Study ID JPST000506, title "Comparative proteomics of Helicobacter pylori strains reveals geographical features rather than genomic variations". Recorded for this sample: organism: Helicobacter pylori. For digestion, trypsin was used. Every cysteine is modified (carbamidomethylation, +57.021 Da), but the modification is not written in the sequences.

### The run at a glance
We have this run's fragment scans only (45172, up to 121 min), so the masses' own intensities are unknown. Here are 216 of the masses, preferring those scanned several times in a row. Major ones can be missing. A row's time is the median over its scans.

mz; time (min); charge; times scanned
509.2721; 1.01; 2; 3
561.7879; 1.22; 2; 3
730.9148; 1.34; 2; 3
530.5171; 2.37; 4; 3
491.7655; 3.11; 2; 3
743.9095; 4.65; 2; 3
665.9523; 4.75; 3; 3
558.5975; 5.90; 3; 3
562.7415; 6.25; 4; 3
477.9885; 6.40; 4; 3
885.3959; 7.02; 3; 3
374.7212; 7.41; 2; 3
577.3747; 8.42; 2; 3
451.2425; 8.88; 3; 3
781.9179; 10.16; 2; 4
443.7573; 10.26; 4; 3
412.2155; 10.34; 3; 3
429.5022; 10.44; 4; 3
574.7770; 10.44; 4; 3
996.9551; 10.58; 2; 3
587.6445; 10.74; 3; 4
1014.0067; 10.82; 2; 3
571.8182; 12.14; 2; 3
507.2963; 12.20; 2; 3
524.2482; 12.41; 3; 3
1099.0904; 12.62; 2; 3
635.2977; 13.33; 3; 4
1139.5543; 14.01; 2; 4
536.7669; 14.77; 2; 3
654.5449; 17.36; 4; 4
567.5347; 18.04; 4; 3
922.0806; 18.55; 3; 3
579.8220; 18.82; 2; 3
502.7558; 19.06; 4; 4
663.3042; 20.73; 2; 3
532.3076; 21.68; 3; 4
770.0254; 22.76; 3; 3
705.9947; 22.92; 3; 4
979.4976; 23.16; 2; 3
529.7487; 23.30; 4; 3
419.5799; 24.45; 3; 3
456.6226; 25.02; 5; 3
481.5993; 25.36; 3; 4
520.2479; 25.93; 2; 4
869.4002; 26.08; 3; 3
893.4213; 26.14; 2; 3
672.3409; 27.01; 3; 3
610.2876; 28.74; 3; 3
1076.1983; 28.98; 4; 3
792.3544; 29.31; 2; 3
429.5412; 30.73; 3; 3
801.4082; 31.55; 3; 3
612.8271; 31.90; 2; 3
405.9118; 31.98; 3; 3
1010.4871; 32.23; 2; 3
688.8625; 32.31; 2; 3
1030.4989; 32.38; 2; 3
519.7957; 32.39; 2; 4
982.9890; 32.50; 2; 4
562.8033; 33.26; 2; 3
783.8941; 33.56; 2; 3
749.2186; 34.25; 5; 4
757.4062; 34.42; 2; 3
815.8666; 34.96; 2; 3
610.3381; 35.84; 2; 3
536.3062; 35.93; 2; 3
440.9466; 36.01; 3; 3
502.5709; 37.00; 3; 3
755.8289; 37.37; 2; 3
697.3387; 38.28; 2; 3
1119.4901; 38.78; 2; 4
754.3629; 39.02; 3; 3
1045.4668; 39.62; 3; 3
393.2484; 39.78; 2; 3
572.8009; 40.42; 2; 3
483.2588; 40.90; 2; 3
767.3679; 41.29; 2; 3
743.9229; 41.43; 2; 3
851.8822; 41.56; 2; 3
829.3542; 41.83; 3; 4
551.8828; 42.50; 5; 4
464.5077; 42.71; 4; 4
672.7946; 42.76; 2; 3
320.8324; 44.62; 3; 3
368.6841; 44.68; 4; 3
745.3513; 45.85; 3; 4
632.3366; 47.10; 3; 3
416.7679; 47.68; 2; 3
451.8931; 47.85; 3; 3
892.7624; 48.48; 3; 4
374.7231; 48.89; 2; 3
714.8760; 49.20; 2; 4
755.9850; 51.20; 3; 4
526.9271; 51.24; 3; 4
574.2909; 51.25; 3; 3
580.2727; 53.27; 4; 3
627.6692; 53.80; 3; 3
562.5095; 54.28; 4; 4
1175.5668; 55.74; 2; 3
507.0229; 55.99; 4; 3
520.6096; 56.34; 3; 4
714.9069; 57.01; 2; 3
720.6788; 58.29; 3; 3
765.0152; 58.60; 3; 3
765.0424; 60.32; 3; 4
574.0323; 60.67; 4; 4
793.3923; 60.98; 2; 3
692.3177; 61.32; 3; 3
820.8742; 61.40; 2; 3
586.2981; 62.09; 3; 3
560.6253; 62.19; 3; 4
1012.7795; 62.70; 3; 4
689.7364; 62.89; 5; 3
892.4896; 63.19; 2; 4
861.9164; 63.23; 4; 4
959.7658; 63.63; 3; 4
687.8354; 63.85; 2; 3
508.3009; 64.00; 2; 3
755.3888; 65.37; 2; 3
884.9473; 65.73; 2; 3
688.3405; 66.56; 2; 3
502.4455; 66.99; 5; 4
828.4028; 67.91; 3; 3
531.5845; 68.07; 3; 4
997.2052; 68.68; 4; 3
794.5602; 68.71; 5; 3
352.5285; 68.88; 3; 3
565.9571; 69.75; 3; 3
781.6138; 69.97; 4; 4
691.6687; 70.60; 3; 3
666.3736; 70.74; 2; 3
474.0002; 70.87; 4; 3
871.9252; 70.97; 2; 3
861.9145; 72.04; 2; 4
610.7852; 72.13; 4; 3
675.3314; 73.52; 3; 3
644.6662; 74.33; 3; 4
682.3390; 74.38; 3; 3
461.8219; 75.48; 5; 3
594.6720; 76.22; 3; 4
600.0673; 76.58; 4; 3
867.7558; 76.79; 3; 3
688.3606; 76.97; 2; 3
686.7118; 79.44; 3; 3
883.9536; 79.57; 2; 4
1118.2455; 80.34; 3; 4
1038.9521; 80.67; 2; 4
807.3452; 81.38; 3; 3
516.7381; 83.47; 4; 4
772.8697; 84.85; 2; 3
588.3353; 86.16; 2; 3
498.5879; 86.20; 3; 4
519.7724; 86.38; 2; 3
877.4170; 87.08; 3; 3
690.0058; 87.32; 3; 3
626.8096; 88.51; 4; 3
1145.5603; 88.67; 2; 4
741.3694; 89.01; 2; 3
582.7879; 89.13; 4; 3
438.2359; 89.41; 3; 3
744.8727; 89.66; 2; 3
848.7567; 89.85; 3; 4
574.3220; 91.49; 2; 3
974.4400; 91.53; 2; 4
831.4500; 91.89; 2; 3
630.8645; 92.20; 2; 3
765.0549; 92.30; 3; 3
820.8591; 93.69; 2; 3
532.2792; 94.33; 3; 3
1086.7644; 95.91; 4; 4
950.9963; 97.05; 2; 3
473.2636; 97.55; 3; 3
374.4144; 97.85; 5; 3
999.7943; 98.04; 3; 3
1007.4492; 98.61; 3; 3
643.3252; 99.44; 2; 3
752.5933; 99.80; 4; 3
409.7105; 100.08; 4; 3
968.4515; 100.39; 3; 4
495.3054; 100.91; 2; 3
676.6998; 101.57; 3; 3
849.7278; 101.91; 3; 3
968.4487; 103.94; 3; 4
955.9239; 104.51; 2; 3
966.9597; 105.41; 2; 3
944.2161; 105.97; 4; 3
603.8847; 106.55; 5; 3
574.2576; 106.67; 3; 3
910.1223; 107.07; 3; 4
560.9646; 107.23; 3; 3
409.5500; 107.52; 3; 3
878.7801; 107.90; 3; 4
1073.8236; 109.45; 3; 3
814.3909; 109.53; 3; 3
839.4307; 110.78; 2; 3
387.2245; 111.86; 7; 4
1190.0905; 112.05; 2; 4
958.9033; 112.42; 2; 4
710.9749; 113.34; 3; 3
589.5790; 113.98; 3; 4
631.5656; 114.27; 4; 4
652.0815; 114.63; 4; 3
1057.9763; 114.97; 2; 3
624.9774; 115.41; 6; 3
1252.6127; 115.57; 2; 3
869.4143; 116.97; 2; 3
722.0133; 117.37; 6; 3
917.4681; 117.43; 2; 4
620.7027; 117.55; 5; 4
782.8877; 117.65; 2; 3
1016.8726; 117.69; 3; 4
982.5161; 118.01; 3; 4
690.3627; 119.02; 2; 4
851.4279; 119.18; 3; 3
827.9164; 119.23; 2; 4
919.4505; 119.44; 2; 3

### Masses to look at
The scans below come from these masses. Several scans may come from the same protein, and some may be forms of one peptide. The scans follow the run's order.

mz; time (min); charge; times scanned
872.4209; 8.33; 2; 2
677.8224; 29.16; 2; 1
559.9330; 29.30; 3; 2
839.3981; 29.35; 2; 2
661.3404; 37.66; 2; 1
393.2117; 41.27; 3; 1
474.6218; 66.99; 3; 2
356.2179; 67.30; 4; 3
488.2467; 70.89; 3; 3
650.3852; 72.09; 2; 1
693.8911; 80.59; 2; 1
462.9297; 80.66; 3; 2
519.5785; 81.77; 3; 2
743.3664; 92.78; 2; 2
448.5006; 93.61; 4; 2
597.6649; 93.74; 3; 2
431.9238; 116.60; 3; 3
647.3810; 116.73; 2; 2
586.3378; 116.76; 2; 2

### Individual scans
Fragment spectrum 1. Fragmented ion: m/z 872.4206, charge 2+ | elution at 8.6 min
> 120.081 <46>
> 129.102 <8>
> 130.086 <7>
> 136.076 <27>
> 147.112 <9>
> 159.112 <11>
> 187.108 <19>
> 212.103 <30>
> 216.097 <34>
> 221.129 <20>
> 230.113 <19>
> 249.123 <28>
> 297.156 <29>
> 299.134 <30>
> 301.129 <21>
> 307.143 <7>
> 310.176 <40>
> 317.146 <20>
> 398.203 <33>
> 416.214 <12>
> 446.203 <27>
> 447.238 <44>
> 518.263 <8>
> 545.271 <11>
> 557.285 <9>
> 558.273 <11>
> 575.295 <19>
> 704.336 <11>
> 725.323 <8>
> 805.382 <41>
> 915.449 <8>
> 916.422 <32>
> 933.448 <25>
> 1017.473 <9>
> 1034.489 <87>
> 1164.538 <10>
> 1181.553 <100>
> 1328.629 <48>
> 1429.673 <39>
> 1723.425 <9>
Top candidate: VSQTFFTQTEQHYK
ID confidence: 99%
Annotation:
- immonium F, 120.081
- y1-H2O, 129.102
- y1-NH3, 130.086
- immonium Y, 136.076
- y1, 147.112
- a2, 159.112
- b2, 187.108
- int(QT-H2O), 212.103
- int(SQ), 216.097
- int(TF-CO), 221.129
- int(QT), 230.113
- int(TF), 249.123
- b3-H2O, 297.156
- int(SQT-H2O), 299.134
- int(HY), 301.129
- y2, 310.176
- int(SQT), 317.146
- b4-H2O, 398.203
- b4, 416.214
- y3, 447.238
- b5-H2O, 545.271
- y4-H2O, 557.285
- y4-NH3, 558.273
- y4, 575.295
- y5, 704.336
- y6, 805.382
- y7-NH3, 916.422
- y7, 933.448
- y8-NH3, 1017.473
- y8, 1034.489
- y9-NH3, 1164.538
- y9, 1181.553
- y10, 1328.629
- y11, 1429.673

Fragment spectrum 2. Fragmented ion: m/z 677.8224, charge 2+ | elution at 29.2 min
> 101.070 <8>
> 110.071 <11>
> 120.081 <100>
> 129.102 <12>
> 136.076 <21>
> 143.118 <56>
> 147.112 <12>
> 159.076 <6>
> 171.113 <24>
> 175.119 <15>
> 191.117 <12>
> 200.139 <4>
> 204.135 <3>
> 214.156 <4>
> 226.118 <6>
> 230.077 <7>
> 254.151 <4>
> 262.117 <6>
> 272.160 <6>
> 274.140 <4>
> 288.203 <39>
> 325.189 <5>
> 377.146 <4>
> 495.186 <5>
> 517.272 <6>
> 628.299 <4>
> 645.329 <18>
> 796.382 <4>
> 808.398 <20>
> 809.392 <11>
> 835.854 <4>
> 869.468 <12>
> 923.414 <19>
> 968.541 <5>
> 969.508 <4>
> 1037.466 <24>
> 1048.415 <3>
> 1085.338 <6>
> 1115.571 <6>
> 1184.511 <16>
Top candidate: VAFNDYQNDLR
ID confidence: 99%
Annotation:
- immonium Q, 101.070
- immonium F, 120.081
- immonium Y, 136.076
- a2, 143.118
- b2, 171.113
- y1, 175.119
- int(ND), 230.077
- int(FN), 262.117
- y2, 288.203
- int(FND), 377.146
- y4, 517.272
- y10(2+), 628.299
- y5, 645.329
- y6, 808.398
- y7, 923.414
- y8, 1037.466
- y9, 1184.511

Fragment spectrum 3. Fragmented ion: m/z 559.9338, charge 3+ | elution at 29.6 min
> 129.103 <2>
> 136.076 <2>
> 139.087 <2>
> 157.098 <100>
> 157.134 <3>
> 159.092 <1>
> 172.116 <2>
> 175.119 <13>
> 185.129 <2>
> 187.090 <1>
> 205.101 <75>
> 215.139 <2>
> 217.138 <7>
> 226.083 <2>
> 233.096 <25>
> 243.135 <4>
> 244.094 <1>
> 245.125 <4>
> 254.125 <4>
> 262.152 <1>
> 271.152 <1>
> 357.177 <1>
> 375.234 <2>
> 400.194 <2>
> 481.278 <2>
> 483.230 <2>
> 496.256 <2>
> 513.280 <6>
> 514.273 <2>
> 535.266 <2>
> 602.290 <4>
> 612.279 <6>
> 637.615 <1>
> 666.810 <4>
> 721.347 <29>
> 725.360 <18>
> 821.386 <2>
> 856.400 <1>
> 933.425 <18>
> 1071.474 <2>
Top candidate: TMIENRPDWCLSR
ID confidence: 99%
Annotation:
- immonium W, 159.092
- y1, 175.119
- a2, 205.101
- int(IE-CO), 215.139
- int(EN-H2O), 226.083
- b2, 233.096
- int(IE), 243.135
- int(EN), 244.094
- y2-NH3, 245.125
- y2, 262.152
- int(NR), 271.152
- int(IEN), 357.177
- y3, 375.234
- int(ENR), 400.194
- int(NRPD), 483.230
- int(IENR), 513.280
- y4, 535.266
- y9(2+), 602.290
- y10(2+), 666.810
- y5, 721.347
- y7, 933.425

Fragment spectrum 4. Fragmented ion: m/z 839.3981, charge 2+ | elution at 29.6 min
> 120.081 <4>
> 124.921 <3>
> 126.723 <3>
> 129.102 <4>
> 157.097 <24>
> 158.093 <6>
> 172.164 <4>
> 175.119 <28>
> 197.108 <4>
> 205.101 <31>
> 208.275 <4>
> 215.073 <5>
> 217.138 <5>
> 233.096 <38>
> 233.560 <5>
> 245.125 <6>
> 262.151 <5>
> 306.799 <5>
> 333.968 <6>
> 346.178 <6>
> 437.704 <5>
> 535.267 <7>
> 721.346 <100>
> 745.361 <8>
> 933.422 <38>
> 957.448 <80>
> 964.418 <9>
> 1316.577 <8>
Same neutral mass as scan 3, in a different charge state and at about the same time. Shared peaks include that scan's b2, y1, y2, y4, y5 and y7.
Top candidate: TMIENRPDWCLSR
ID confidence: 99%
Annotation:
- y1-NH3, 158.093
- y1, 175.119
- a2, 205.101
- b2, 233.096
- y2-NH3, 245.125
- y2, 262.151
- b3, 346.178
- y4, 535.267
- y5, 721.346
- b6, 745.361
- y7, 933.422
- b8, 957.448

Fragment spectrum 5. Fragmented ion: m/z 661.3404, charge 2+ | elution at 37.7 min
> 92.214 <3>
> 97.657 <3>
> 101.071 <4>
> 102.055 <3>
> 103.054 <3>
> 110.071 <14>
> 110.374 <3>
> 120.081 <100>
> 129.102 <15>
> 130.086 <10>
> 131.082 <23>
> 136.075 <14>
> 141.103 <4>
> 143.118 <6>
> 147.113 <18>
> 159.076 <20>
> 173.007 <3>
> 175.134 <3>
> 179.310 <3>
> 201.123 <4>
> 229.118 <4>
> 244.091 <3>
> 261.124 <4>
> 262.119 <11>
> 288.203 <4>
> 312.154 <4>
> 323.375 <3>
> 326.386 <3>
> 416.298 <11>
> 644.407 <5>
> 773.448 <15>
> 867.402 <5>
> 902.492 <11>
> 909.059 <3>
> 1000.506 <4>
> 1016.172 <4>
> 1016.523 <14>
Top candidate: SAFNEELDRLK
ID confidence: 99%
Annotation:
- immonium E, 102.055
- immonium F, 120.081
- y1-H2O, 129.102
- y1-NH3, 130.086
- a2, 131.082
- y1, 147.113
- b2, 159.076
- int(LD-CO), 201.123
- int(LD), 229.118
- int(NE), 244.091
- int(FN), 262.119
- y3, 416.298
- y5, 644.407
- y6, 773.448
- y7, 902.492

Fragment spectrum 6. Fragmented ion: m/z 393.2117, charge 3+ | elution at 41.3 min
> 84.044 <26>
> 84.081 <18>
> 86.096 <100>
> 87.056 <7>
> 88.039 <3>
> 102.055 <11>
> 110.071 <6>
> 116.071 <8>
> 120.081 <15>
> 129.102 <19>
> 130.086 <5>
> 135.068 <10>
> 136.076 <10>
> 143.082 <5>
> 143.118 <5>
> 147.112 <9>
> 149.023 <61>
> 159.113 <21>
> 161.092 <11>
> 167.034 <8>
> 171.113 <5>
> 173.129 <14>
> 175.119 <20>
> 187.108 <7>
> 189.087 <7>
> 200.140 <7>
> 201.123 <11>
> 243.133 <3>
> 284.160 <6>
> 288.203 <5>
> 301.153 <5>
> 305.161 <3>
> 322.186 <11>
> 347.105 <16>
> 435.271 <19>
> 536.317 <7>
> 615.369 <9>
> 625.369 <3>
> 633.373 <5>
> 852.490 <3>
Top candidate: TSLENPTLFR
ID confidence: 99%
Annotation:
- immonium E-H2O, 84.044
- immonium L/I, 86.096
- immonium N, 87.056
- immonium E, 102.055
- immonium F, 120.081
- a2, 161.092
- int(SL-CO), 173.129
- y1, 175.119
- b2, 189.087
- int(SL), 201.123
- int(LE), 243.133
- b3-H2O, 284.160
- y2-NH3, 305.161
- y2, 322.186
- y3, 435.271
- y4, 536.317
- y5, 633.373

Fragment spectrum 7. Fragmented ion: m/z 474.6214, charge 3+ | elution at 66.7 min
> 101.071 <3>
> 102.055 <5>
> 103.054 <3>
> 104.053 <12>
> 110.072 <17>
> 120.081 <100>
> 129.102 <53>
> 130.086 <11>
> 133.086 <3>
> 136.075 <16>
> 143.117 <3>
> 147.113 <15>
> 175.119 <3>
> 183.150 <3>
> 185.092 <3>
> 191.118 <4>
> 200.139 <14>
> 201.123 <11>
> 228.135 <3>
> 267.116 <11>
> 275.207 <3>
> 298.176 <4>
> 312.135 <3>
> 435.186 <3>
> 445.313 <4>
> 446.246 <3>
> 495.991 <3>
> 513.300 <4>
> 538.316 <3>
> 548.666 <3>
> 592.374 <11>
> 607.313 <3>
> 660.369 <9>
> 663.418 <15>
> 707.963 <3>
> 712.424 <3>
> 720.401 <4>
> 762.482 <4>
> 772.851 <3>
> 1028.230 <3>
Top candidate: KSPSIFVAFGLKK
ID confidence: 99%
Annotation:
- immonium F, 120.081
- y1-H2O, 129.102
- y1-NH3, 130.086
- y1, 147.113
- int(SP), 185.092
- int(SI), 201.123
- y2, 275.207
- int(PSI), 298.176
- y4, 445.313
- b5, 513.300
- y5, 592.374
- b6, 660.369
- y6, 663.418
- y7, 762.482

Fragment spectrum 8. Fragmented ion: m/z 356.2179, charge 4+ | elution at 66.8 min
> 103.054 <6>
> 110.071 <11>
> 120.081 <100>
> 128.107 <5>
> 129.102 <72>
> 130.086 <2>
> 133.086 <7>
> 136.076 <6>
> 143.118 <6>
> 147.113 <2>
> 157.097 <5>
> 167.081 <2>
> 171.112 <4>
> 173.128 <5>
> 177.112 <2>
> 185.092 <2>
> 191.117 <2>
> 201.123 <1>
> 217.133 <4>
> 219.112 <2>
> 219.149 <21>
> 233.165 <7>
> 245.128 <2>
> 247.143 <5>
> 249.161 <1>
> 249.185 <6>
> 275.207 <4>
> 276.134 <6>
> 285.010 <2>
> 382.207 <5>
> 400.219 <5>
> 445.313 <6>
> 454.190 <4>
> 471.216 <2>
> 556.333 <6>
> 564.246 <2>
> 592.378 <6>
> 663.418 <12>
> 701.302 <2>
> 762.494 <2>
Same neutral mass as scan 7, in a different charge state and at about the same time. The peaks in common include that scan's y1, y2, y4, y5, y6 and y7.
Top candidate: KSPSIFVAFGLKK
ID confidence: 99%
Annotation:
- immonium F, 120.081
- y1-H2O, 129.102
- y1-NH3, 130.086
- int(VA-CO), 143.118
- y1, 147.113
- b3(2+), 157.097
- int(SP-H2O), 167.081
- int(VA), 171.112
- int(SI-CO), 173.128
- int(SP), 185.092
- int(AF-CO), 191.117
- int(SI), 201.123
- int(AF), 219.112
- int(FV-CO), 219.149
- int(FV), 247.143
- y2, 275.207
- int(AFG), 276.134
- b4-H2O, 382.207
- b4, 400.219
- y4, 445.313
- y5, 592.378
- y6, 663.418
- y7, 762.494

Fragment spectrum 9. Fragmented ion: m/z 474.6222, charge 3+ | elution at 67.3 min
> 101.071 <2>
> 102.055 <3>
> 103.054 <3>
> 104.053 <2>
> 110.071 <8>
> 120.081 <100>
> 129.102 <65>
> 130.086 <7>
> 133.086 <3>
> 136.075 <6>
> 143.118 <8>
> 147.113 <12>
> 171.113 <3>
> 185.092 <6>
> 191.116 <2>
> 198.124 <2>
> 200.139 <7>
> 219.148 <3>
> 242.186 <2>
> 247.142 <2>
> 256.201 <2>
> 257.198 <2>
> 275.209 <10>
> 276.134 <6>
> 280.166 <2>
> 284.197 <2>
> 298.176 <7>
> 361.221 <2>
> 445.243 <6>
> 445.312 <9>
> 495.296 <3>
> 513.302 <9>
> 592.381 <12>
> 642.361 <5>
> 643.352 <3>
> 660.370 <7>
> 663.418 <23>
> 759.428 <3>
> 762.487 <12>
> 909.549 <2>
The same neutral mass as scan 8, at another charge and at about the same time. Recurring here: scan 8's y1, y2, y4, y5, y6 and y7.
Top candidate: KSPSIFVAFGLKK
ID confidence: 99%
Annotation:
- immonium F, 120.081
- y1-H2O, 129.102
- y1-NH3, 130.086
- int(VA-CO), 143.118
- y1, 147.113
- int(VA), 171.113
- int(SP), 185.092
- b2-H2O, 198.124
- int(FV-CO), 219.148
- int(LK), 242.186
- int(FV), 247.142
- y2-H2O, 257.198
- y2, 275.209
- int(AFG), 276.134
- int(PSI-H2O), 280.166
- int(PSI), 298.176
- int(PSIF), 445.243
- y4, 445.312
- b5-H2O, 495.296
- b5, 513.302
- y5, 592.381
- b6-H2O, 642.361
- b6, 660.370
- y6, 663.418
- y7, 762.487
- y8, 909.549

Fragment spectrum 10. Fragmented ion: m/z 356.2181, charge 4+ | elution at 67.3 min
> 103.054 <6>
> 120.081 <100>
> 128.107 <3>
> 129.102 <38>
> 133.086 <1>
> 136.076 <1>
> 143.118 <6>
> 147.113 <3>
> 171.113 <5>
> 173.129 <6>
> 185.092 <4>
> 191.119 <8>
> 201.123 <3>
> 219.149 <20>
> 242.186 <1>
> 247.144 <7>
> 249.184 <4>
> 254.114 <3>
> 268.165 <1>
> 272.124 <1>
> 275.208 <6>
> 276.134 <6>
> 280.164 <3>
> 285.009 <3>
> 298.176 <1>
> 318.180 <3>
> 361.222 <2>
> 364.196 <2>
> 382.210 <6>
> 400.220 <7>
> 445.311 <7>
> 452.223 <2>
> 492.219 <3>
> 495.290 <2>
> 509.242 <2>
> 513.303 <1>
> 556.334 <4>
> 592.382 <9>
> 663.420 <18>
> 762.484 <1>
Same precursor as scan 8. Recurring here: scan 8's b4, y1, y2, y4, y5, y6 and y7.
Top candidate: KSPSIFVAFGLKK
ID confidence: 99%
Annotation:
- immonium F, 120.081
- y1-H2O, 129.102
- int(VA-CO), 143.118
- y1, 147.113
- int(VA), 171.113
- int(SI-CO), 173.129
- int(SP), 185.092
- int(SI), 201.123
- int(FV-CO), 219.149
- int(LK), 242.186
- int(FV), 247.144
- int(SPS-H2O), 254.114
- int(SPS), 272.124
- y2, 275.208
- int(AFG), 276.134
- int(PSI-H2O), 280.164
- int(PSI), 298.176
- int(FVA), 318.180
- b4-H2O, 382.210
- b4, 400.220
- y4, 445.311
- b5-H2O, 495.290
- b5, 513.303
- y5, 592.382
- y6, 663.420
- y7, 762.484

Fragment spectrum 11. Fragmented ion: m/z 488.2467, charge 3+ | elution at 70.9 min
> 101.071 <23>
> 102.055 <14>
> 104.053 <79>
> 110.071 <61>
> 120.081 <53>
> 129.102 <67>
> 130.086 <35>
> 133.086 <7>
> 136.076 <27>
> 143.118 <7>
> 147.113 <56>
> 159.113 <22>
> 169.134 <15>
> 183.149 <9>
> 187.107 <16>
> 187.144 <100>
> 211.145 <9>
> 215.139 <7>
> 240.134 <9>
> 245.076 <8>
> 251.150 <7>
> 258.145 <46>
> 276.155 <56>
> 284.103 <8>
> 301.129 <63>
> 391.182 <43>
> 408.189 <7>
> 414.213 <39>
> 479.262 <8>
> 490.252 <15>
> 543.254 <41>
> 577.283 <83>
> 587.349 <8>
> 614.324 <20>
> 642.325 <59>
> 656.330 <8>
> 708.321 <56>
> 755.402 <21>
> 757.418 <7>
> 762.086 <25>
Top candidate: YHLEVLMSVDEK
ID confidence: 99%
Annotation:
- immonium E, 102.055
- immonium M, 104.053
- immonium H, 110.071
- y1-H2O, 129.102
- y1-NH3, 130.086
- immonium Y, 136.076
- y1, 147.113
- int(SV-CO), 159.113
- int(SV), 187.107
- int(DE), 245.076
- int(HL), 251.150
- y2-H2O, 258.145
- y2, 276.155
- b2, 301.129
- y3, 391.182
- b3, 414.213
- int(HLEV), 479.262
- y4, 490.252
- b4, 543.254
- y5, 577.283
- a5, 614.324
- b5, 642.325
- y6, 708.321
- b6, 755.402

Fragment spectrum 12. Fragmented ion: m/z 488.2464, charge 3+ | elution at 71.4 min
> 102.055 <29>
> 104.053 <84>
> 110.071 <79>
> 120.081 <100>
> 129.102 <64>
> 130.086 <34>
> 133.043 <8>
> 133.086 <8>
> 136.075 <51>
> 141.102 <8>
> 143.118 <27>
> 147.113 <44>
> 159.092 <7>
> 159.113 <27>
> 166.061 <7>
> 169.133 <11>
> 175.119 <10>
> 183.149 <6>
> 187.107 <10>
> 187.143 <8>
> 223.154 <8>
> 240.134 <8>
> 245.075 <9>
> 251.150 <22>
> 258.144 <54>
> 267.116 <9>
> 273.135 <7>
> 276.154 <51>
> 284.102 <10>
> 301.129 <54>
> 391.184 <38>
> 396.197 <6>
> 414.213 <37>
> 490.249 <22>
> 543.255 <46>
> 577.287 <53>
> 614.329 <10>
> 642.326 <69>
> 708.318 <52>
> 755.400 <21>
Same precursor as scan 11. Shared peaks include scan 11's b5, b6, y1, y2, y3, y4, y5 and y6.
Top candidate: YHLEVLMSVDEK
ID confidence: 99%
Annotation:
- immonium E, 102.055
- immonium M, 104.053
- immonium H, 110.071
- y1-H2O, 129.102
- y1-NH3, 130.086
- immonium Y, 136.075
- y1, 147.113
- int(SV-CO), 159.113
- int(SV), 187.107
- int(HL-CO), 223.154
- int(DE), 245.075
- int(HL), 251.150
- y2-H2O, 258.144
- a2, 273.135
- y2, 276.154
- b2, 301.129
- y3, 391.184
- b3-H2O, 396.197
- b3, 414.213
- y4, 490.249
- b4, 543.255
- y5, 577.287
- a5, 614.329
- b5, 642.326
- y6, 708.318
- b6, 755.400

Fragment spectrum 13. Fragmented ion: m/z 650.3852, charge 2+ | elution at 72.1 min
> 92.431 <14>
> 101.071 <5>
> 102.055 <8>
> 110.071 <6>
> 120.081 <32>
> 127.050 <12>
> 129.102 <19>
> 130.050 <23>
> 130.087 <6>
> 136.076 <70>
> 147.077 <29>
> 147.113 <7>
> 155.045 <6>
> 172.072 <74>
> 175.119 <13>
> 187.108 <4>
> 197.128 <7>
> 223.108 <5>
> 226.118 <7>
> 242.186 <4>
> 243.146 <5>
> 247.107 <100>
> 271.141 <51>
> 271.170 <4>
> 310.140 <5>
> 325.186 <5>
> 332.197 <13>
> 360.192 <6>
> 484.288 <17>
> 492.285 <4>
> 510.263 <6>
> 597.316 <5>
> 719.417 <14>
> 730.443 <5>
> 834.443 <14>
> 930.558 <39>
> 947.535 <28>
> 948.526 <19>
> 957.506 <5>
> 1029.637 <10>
Top candidate: GNVVSLDNLLKK
ID confidence: 90%
Annotation:
- y1-H2O, 129.102
- y1-NH3, 130.087
- y1, 147.113
- b2-NH3, 155.045
- b2, 172.072
- a3, 243.146
- b3, 271.141
- y6, 730.443
- y8, 930.558
- y9, 1029.637

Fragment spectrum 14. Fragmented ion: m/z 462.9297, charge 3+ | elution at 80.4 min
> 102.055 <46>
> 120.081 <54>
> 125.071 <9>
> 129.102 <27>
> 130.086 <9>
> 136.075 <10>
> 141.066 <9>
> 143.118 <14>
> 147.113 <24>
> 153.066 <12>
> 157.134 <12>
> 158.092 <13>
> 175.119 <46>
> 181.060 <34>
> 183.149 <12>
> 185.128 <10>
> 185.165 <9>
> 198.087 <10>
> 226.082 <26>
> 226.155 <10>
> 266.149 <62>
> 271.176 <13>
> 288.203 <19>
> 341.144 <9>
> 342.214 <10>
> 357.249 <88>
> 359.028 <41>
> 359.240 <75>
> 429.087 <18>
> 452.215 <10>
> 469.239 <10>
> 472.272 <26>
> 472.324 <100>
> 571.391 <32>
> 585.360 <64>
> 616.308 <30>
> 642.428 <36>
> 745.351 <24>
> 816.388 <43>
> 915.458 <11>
Top candidate: KPENFEAVLALR
ID confidence: 99%
Annotation:
- immonium E, 102.055
- immonium F, 120.081
- int(LA-CO), 157.134
- y1-NH3, 158.092
- y1, 175.119
- int(LA), 185.128
- b2, 226.155
- y2-NH3, 271.176
- y2, 288.203
- int(PEN), 341.144
- y3-NH3, 342.214
- y3, 359.240
- b4-NH3, 452.215
- b4, 469.239
- y4, 472.324
- y5, 571.391
- b5, 616.308
- y6, 642.428
- b6, 745.351
- b7, 816.388
- b8, 915.458

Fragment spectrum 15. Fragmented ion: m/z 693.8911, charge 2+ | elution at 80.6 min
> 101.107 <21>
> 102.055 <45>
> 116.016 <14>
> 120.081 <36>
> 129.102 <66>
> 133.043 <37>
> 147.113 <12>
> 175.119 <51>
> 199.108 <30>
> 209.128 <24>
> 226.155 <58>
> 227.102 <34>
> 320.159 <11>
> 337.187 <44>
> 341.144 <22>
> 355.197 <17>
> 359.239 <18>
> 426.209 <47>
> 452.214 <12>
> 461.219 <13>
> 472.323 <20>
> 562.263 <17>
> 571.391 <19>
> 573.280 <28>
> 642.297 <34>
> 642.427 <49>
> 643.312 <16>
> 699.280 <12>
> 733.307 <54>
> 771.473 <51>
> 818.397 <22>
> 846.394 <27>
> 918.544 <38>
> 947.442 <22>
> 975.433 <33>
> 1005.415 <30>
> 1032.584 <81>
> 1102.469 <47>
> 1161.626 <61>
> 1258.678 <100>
Same neutral mass as scan 14, at another charge and at about the same time. Shared peaks include that scan's b2, y1, y3, y4, y5 and y6.
Top candidate: KPENFEAVLALR
ID confidence: 99%
Annotation:
- a1, 101.107
- immonium E, 102.055
- immonium F, 120.081
- y1, 175.119
- int(PE-CO), 199.108
- b2-NH3, 209.128
- b2, 226.155
- int(PE), 227.102
- b3-H2O, 337.187
- int(PEN), 341.144
- b3, 355.197
- y3, 359.239
- b4-NH3, 452.214
- y4, 472.323
- y5, 571.391
- y6, 642.427
- y7, 771.473
- y8, 918.544
- y9, 1032.584
- y10, 1161.626
- y11, 1258.678

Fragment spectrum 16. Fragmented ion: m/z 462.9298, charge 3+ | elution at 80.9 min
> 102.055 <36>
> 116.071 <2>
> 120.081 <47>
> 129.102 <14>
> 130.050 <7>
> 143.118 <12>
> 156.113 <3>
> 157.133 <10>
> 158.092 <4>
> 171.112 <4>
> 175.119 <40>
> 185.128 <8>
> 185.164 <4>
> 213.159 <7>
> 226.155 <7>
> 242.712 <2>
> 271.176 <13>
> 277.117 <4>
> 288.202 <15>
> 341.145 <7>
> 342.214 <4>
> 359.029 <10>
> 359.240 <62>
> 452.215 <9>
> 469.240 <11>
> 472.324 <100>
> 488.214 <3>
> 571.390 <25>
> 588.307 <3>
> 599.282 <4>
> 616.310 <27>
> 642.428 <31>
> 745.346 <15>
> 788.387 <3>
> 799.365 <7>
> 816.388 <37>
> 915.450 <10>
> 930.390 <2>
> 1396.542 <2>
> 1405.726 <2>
The same neutral mass as scan 15, in a different charge state and at about the same time. Recurring here: scan 15's b2, y1, y3, y4, y5 and y6.
Top candidate: KPENFEAVLALR
ID confidence: 99%
Annotation:
- immonium E, 102.055
- immonium F, 120.081
- int(AV-CO), 143.118
- int(LA-CO), 157.133
- y1-NH3, 158.092
- int(AV), 171.112
- y1, 175.119
- int(LA), 185.128
- int(VL-CO), 185.164
- int(VL), 213.159
- b2, 226.155
- y2-NH3, 271.176
- int(FE), 277.117
- y2, 288.202
- int(PEN), 341.145
- y3-NH3, 342.214
- y3, 359.240
- b4-NH3, 452.215
- b4, 469.240
- y4, 472.324
- int(PENF), 488.214
- y5, 571.390
- b5-NH3, 599.282
- b5, 616.310
- y6, 642.428
- b6, 745.346
- a7, 788.387
- b7-NH3, 799.365
- b7, 816.388
- b8, 915.450

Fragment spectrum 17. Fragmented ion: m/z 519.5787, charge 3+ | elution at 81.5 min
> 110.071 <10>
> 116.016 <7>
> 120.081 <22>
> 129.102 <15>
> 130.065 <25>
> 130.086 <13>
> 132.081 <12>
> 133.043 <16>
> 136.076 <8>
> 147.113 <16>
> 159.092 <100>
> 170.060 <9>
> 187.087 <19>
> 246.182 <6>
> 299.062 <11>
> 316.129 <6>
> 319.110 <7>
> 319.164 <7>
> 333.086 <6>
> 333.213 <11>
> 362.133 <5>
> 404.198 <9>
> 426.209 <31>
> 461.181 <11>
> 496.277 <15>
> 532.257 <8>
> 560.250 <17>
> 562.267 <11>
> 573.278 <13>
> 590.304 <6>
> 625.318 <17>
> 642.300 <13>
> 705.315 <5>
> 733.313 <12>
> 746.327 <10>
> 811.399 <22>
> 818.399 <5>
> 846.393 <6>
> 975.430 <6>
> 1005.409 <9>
Top candidate: KGCDVWWEYSVK
ID confidence: 99%
Annotation:
- y1-H2O, 129.102
- y1-NH3, 130.086
- immonium C(cam), 133.043
- immonium Y, 136.076
- y1, 147.113
- immonium W, 159.092
- y2, 246.182
- int(WE), 316.129
- int(GCD), 333.086
- y3, 333.213
- b4, 461.181
- y4, 496.277
- a5, 532.257
- b5, 560.250
- y5, 625.318
- b6, 746.327
- y6, 811.399

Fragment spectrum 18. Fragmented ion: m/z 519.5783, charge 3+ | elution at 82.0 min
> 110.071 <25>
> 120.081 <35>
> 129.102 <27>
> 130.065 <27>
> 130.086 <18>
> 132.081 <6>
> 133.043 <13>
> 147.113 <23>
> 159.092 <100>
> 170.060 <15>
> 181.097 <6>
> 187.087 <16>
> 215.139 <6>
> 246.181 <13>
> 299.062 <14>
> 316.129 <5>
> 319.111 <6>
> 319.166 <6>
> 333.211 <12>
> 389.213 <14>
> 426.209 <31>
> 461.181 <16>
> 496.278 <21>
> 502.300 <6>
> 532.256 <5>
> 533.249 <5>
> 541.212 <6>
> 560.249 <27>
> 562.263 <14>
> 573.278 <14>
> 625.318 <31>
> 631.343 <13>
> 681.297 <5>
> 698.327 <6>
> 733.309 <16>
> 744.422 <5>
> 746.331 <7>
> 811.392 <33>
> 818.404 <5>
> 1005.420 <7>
The same precursor as scan 17. The peaks in common include scan 17's b5, b6, y1, y2, y3, y4, y5 and y6.
Top candidate: KGCDVWWEYSVK
ID confidence: 99%
Annotation:
- y1-H2O, 129.102
- y1-NH3, 130.086
- immonium C(cam), 133.043
- y1, 147.113
- immonium W, 159.092
- y2, 246.181
- int(WE), 316.129
- y3, 333.211
- b4, 461.181
- y4, 496.278
- a5, 532.256
- b5, 560.249
- y5, 625.318
- b6, 746.331
- y6, 811.392
Probably co-isolated: QVHGEFLLELGNAK/3 at m/z 518.95, with y4 389.213, y5 502.300, y6 631.343, b6 698.327, y7 744.422

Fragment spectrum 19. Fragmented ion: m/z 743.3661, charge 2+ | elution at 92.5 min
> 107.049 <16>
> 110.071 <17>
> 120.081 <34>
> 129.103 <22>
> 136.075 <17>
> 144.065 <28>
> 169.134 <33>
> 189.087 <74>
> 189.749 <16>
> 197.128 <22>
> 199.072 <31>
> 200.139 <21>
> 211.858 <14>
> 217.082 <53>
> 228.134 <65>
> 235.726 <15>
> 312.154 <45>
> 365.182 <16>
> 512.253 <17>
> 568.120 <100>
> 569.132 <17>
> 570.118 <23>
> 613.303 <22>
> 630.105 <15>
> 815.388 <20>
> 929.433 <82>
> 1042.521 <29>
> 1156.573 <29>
Top candidate: DTLNLNTTTFSMK
ID confidence: 99%
Annotation:
- immonium F, 120.081
- y1-H2O, 129.103
- a2, 189.087
- b2-H2O, 199.072
- int(LN-CO), 200.139
- b2, 217.082
- int(LN), 228.134
- b3-H2O, 312.154
- y3, 365.182
- y4, 512.253
- y5, 613.303
- y7, 815.388
- y8, 929.433
- y9, 1042.521
- y10, 1156.573

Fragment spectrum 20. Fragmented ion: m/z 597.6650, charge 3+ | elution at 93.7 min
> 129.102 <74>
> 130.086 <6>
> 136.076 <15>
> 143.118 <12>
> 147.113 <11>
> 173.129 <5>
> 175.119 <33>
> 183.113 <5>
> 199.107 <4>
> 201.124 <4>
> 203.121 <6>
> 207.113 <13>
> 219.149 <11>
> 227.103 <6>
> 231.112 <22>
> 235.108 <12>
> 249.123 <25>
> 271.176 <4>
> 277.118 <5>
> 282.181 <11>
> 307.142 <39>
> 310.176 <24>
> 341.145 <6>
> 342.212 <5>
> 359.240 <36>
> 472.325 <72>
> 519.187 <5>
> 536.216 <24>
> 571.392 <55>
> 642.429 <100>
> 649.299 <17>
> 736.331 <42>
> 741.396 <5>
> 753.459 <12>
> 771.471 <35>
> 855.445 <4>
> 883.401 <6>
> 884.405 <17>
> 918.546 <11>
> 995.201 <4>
Compared with scan 15, this peptide measures about 404.21 Da heavier. Recurring here: that scan's y1, y3, y4, y5, y6, y7 and y8.
Top candidate: EFKKPENFEAVLALR
ID confidence: 99%
Annotation:
- y1, 175.119
- int(PE-CO), 199.107
- int(PE), 227.103
- a2, 249.123
- y2-NH3, 271.176
- b2, 277.118
- int(PEN), 341.145
- y3-NH3, 342.212
- y3, 359.240
- y4, 472.325
- y5, 571.392
- y6, 642.429
- b6-H2O, 741.396
- y7-H2O, 753.459
- y7, 771.471
- y8, 918.546

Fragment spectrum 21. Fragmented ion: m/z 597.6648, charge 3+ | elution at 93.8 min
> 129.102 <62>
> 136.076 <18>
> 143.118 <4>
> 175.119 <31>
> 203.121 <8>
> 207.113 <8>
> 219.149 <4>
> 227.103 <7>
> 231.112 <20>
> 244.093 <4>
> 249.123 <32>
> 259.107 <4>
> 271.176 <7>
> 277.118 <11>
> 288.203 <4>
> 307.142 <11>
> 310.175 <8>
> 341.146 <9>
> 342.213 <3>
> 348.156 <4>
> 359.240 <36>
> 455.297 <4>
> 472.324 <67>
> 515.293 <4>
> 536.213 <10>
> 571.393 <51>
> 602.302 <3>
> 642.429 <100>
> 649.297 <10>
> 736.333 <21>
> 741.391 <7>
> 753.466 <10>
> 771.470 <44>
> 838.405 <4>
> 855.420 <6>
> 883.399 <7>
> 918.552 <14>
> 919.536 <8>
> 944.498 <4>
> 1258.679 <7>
The same precursor as scan 20 and at about the same time. The peaks in common include that scan's b2, y1, y3, y4, y5, y6 and y7.
Top candidate: EFKKPENFEAVLALR
ID confidence: 99%
Annotation:
- y1, 175.119
- int(PE), 227.103
- int(EN), 244.093
- a2, 249.123
- b2-H2O, 259.107
- y2-NH3, 271.176
- b2, 277.118
- y2, 288.203
- int(PEN), 341.146
- y3-NH3, 342.213
- int(FEA), 348.156
- y3, 359.240
- y4-NH3, 455.297
- y4, 472.324
- b4-H2O, 515.293
- y5, 571.393
- y6, 642.429
- b6-H2O, 741.391
- y7-H2O, 753.466
- y7, 771.470
- y11, 1258.679

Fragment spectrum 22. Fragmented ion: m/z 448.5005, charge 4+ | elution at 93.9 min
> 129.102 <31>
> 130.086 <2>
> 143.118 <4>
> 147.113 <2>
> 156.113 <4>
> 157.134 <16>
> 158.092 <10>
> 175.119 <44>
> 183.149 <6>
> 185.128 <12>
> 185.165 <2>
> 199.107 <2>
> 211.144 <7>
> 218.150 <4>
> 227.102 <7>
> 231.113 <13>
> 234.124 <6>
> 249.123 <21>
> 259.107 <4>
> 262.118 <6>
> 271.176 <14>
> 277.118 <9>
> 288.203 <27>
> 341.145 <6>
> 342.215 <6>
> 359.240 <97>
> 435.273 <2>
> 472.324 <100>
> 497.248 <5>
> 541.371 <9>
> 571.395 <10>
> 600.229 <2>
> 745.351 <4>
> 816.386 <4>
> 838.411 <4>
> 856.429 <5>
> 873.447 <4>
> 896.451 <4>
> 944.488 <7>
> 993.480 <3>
Same neutral mass as scan 20, at another charge and at about the same time. Shared peaks include that scan's b2, y1, y3, y4 and y5.
Top candidate: EFKKPENFEAVLALR
ID confidence: 99%
Annotation:
- int(LA-CO), 157.134
- y1-NH3, 158.092
- y1, 175.119
- int(LA), 185.128
- int(PE-CO), 199.107
- int(PE), 227.102
- int(NF-CO), 234.124
- a2, 249.123
- b2-H2O, 259.107
- int(NF), 262.118
- y2-NH3, 271.176
- b2, 277.118
- y2, 288.203
- int(PEN), 341.145
- y3-NH3, 342.215
- y3, 359.240
- y4, 472.324
- y5, 571.395
- b7, 873.447

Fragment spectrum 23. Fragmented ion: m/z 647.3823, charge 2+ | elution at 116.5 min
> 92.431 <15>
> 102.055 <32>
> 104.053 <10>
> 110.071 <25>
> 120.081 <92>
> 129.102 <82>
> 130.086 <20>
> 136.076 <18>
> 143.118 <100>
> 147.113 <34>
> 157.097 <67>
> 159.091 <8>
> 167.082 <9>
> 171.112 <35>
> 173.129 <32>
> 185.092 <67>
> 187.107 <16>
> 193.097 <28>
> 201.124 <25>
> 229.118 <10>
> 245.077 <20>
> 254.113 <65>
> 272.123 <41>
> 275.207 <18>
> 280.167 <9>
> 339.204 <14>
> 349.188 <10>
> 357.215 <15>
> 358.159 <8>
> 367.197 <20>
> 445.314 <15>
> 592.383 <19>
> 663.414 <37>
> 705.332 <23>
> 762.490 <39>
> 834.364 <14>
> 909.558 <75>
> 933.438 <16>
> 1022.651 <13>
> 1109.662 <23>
Relative to scan 7, the neutral mass is about 128.09 Da lighter. Shared peaks include scan 7's y1, y2, y4, y5, y6 and y7.
Top candidate: SPSIFVAFGLKK
ID confidence: 99%
Annotation:
- immonium F, 120.081
- y1-H2O, 129.102
- y1-NH3, 130.086
- int(VA-CO), 143.118
- y1, 147.113
- a2, 157.097
- b2-H2O, 167.082
- int(VA), 171.112
- int(SI-CO), 173.129
- b2, 185.092
- int(SI), 201.124
- b3-H2O, 254.113
- b3, 272.123
- y2, 275.207
- b4-H2O, 367.197
- y4, 445.314
- y5, 592.383
- y6, 663.414
- y7, 762.490
- y8, 909.558
- y9, 1022.651
- y10, 1109.662

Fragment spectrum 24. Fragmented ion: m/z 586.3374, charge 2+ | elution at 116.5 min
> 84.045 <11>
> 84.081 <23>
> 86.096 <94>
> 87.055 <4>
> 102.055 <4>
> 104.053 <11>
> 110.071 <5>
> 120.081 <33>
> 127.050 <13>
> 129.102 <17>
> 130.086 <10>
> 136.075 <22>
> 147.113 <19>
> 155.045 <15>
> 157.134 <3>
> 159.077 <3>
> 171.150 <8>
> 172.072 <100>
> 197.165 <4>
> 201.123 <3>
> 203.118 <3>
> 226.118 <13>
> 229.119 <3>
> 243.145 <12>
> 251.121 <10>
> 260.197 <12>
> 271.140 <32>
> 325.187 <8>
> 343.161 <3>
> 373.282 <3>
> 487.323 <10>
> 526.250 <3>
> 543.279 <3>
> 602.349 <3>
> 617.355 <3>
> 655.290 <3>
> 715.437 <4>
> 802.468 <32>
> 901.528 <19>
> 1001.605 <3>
Compared with scan 13, the neutral mass is about 128.10 Da lighter. Recurring here: that scan's b2, b3 and y1. Moved by the same mass: scan 13's y6 to 602.349 (y5 here), y8 to 802.468 (y7 here), y9 to 901.528 (y8 here).
Top candidate: GNVVSLDNLLK
ID confidence: 99%
Annotation:
- immonium K-NH3, 84.081
- immonium L/I, 86.096
- immonium N, 87.055
- y1-H2O, 129.102
- y1-NH3, 130.086
- y1, 147.113
- b2-NH3, 155.045
- b2, 172.072
- int(SL), 201.123
- int(LD), 229.119
- a3, 243.145
- y2, 260.197
- b3, 271.140
- int(LDN), 343.161
- y3, 373.282
- y4, 487.323
- y5, 602.349
- y6, 715.437
- y7, 802.468
- y8, 901.528

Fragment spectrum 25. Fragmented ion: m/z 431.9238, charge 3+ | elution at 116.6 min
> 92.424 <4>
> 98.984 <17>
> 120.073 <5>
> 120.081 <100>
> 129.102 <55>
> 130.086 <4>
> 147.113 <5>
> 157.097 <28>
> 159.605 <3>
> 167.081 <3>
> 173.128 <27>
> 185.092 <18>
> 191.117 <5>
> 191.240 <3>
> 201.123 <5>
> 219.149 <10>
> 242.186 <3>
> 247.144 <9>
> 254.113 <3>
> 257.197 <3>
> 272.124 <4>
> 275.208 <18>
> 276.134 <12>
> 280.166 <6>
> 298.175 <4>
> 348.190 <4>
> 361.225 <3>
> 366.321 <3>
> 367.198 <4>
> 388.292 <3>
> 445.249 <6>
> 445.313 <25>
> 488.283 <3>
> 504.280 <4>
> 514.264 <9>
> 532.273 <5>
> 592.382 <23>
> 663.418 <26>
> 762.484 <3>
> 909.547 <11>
The same neutral mass as scan 23, in a different charge state and at about the same time. Recurring here: scan 23's b3, y1, y2, y4, y5, y6, y7 and y8.
Top candidate: SPSIFVAFGLKK
ID confidence: 99%
Annotation:
- immonium F, 120.081
- y1-H2O, 129.102
- y1-NH3, 130.086
- y1, 147.113
- a2, 157.097
- b2-H2O, 167.081
- int(SI-CO), 173.128
- b2, 185.092
- int(SI), 201.123
- int(FV-CO), 219.149
- int(LK), 242.186
- int(FV), 247.144
- b3-H2O, 254.113
- y2-H2O, 257.197
- b3, 272.124
- y2, 275.208
- int(AFG), 276.134
- int(PSI-H2O), 280.166
- int(PSI), 298.175
- int(SIF), 348.190
- b4-H2O, 367.198
- y3, 388.292
- y4, 445.313
- a5, 504.280
- b5-H2O, 514.264
- b5, 532.273
- y5, 592.382
- y6, 663.418
- y7, 762.484
- y8, 909.547

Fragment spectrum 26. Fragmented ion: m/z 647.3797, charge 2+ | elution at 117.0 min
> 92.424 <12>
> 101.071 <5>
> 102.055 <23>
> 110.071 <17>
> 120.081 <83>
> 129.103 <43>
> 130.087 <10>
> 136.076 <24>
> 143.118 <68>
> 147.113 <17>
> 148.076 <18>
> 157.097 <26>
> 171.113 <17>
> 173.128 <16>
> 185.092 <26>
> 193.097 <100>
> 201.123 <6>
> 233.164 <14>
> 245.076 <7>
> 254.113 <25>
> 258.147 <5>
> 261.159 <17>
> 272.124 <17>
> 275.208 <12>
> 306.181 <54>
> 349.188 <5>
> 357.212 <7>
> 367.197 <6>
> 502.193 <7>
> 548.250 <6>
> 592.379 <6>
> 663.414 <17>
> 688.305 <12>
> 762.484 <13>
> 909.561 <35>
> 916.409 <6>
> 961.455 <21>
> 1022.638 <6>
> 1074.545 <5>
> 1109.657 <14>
Same neutral mass as scan 25, at another charge and at about the same time. Shared peaks include that scan's b2, b3, y1, y2, y5, y6, y7 and y8.
Top candidate: SPSIFVAFGLKK
ID confidence: 99%
Annotation:
- immonium F, 120.081
- y1-H2O, 129.103
- y1-NH3, 130.087
- y1, 147.113
- a2, 157.097
- b2, 185.092
- b3-H2O, 254.113
- b3, 272.124
- y2, 275.208
- b4-H2O, 367.197
- y5, 592.379
- y6, 663.414
- y7, 762.484
- y8, 909.561
- y9, 1022.638
- y10, 1109.657

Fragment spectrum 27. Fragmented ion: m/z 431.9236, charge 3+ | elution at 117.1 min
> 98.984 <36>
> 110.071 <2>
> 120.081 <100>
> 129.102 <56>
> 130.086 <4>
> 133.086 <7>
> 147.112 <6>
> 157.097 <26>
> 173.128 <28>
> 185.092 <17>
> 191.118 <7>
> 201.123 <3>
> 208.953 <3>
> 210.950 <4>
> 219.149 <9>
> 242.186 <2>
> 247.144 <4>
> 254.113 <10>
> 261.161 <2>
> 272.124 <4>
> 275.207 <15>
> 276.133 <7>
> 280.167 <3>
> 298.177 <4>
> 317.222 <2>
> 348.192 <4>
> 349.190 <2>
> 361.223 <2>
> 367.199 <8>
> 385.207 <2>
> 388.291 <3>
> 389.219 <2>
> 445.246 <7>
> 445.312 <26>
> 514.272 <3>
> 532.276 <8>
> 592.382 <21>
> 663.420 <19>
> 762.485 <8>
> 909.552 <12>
Same precursor as scan 25. Shared peaks include that scan's y1, y2, y3, y4, y5, y6, y7 and y8.
Top candidate: SPSIFVAFGLKK
ID confidence: 99%
Annotation:
- immonium F, 120.081
- y1-H2O, 129.102
- y1-NH3, 130.086
- y1, 147.112
- a2, 157.097
- int(SI-CO), 173.128
- b2, 185.092
- int(SI), 201.123
- int(FV-CO), 219.149
- int(LK), 242.186
- int(FV), 247.144
- b3-H2O, 254.113
- int(IF), 261.161
- b3, 272.124
- y2, 275.207
- int(AFG), 276.133
- int(PSI-H2O), 280.167
- int(PSI), 298.177
- int(SIF), 348.192
- b4-H2O, 367.199
- b4, 385.207
- y3, 388.291
- int(AFGL), 389.219
- int(PSIF), 445.246
- y4, 445.312
- b5, 532.276
- y5, 592.382
- y6, 663.420
- y7, 762.485
- y8, 909.552

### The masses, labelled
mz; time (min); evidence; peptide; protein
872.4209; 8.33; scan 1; VSQTFFTQTEQHYK; ileS
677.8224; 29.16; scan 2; VAFNDYQNDLR; ileS
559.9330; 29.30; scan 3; TMIENRPDWCLSR; ileS
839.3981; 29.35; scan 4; TMIENRPDWCLSR; ileS
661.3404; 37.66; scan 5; SAFNEELDRLK; ileS
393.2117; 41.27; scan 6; TSLENPTLFR; ileS
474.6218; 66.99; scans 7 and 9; KSPSIFVAFGLKK; ileS
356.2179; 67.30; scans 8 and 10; KSPSIFVAFGLKK; ileS
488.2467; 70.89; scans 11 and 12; YHLEVLMSVDEK; a variant or close relative of ileS
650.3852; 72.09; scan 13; GNVVSLDNLLKK; a variant or close relative of ileS
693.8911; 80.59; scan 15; KPENFEAVLALR; ileS
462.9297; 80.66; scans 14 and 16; KPENFEAVLALR; ileS
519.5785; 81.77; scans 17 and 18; KGCDVWWEYSVK; ileS
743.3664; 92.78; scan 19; DTLNLNTTTFSMK; ileS
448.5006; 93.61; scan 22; EFKKPENFEAVLALR; ileS
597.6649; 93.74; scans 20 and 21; EFKKPENFEAVLALR; ileS
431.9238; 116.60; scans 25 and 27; SPSIFVAFGLKK; ileS
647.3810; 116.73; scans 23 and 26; SPSIFVAFGLKK; ileS
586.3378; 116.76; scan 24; GNVVSLDNLLK; a variant or close relative of ileS

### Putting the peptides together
- Scans 1, 2, 3, 4, 5, 6, 7, 8, 9, 10, 11, 12, 13, 14, 15, 16, 17, 18, 19, 20, 21, 22, 23, 24, 25, 26 and 27: 14 peptides of Isoleucine--tRNA ligase (ileS, P56456) or of its close relatives.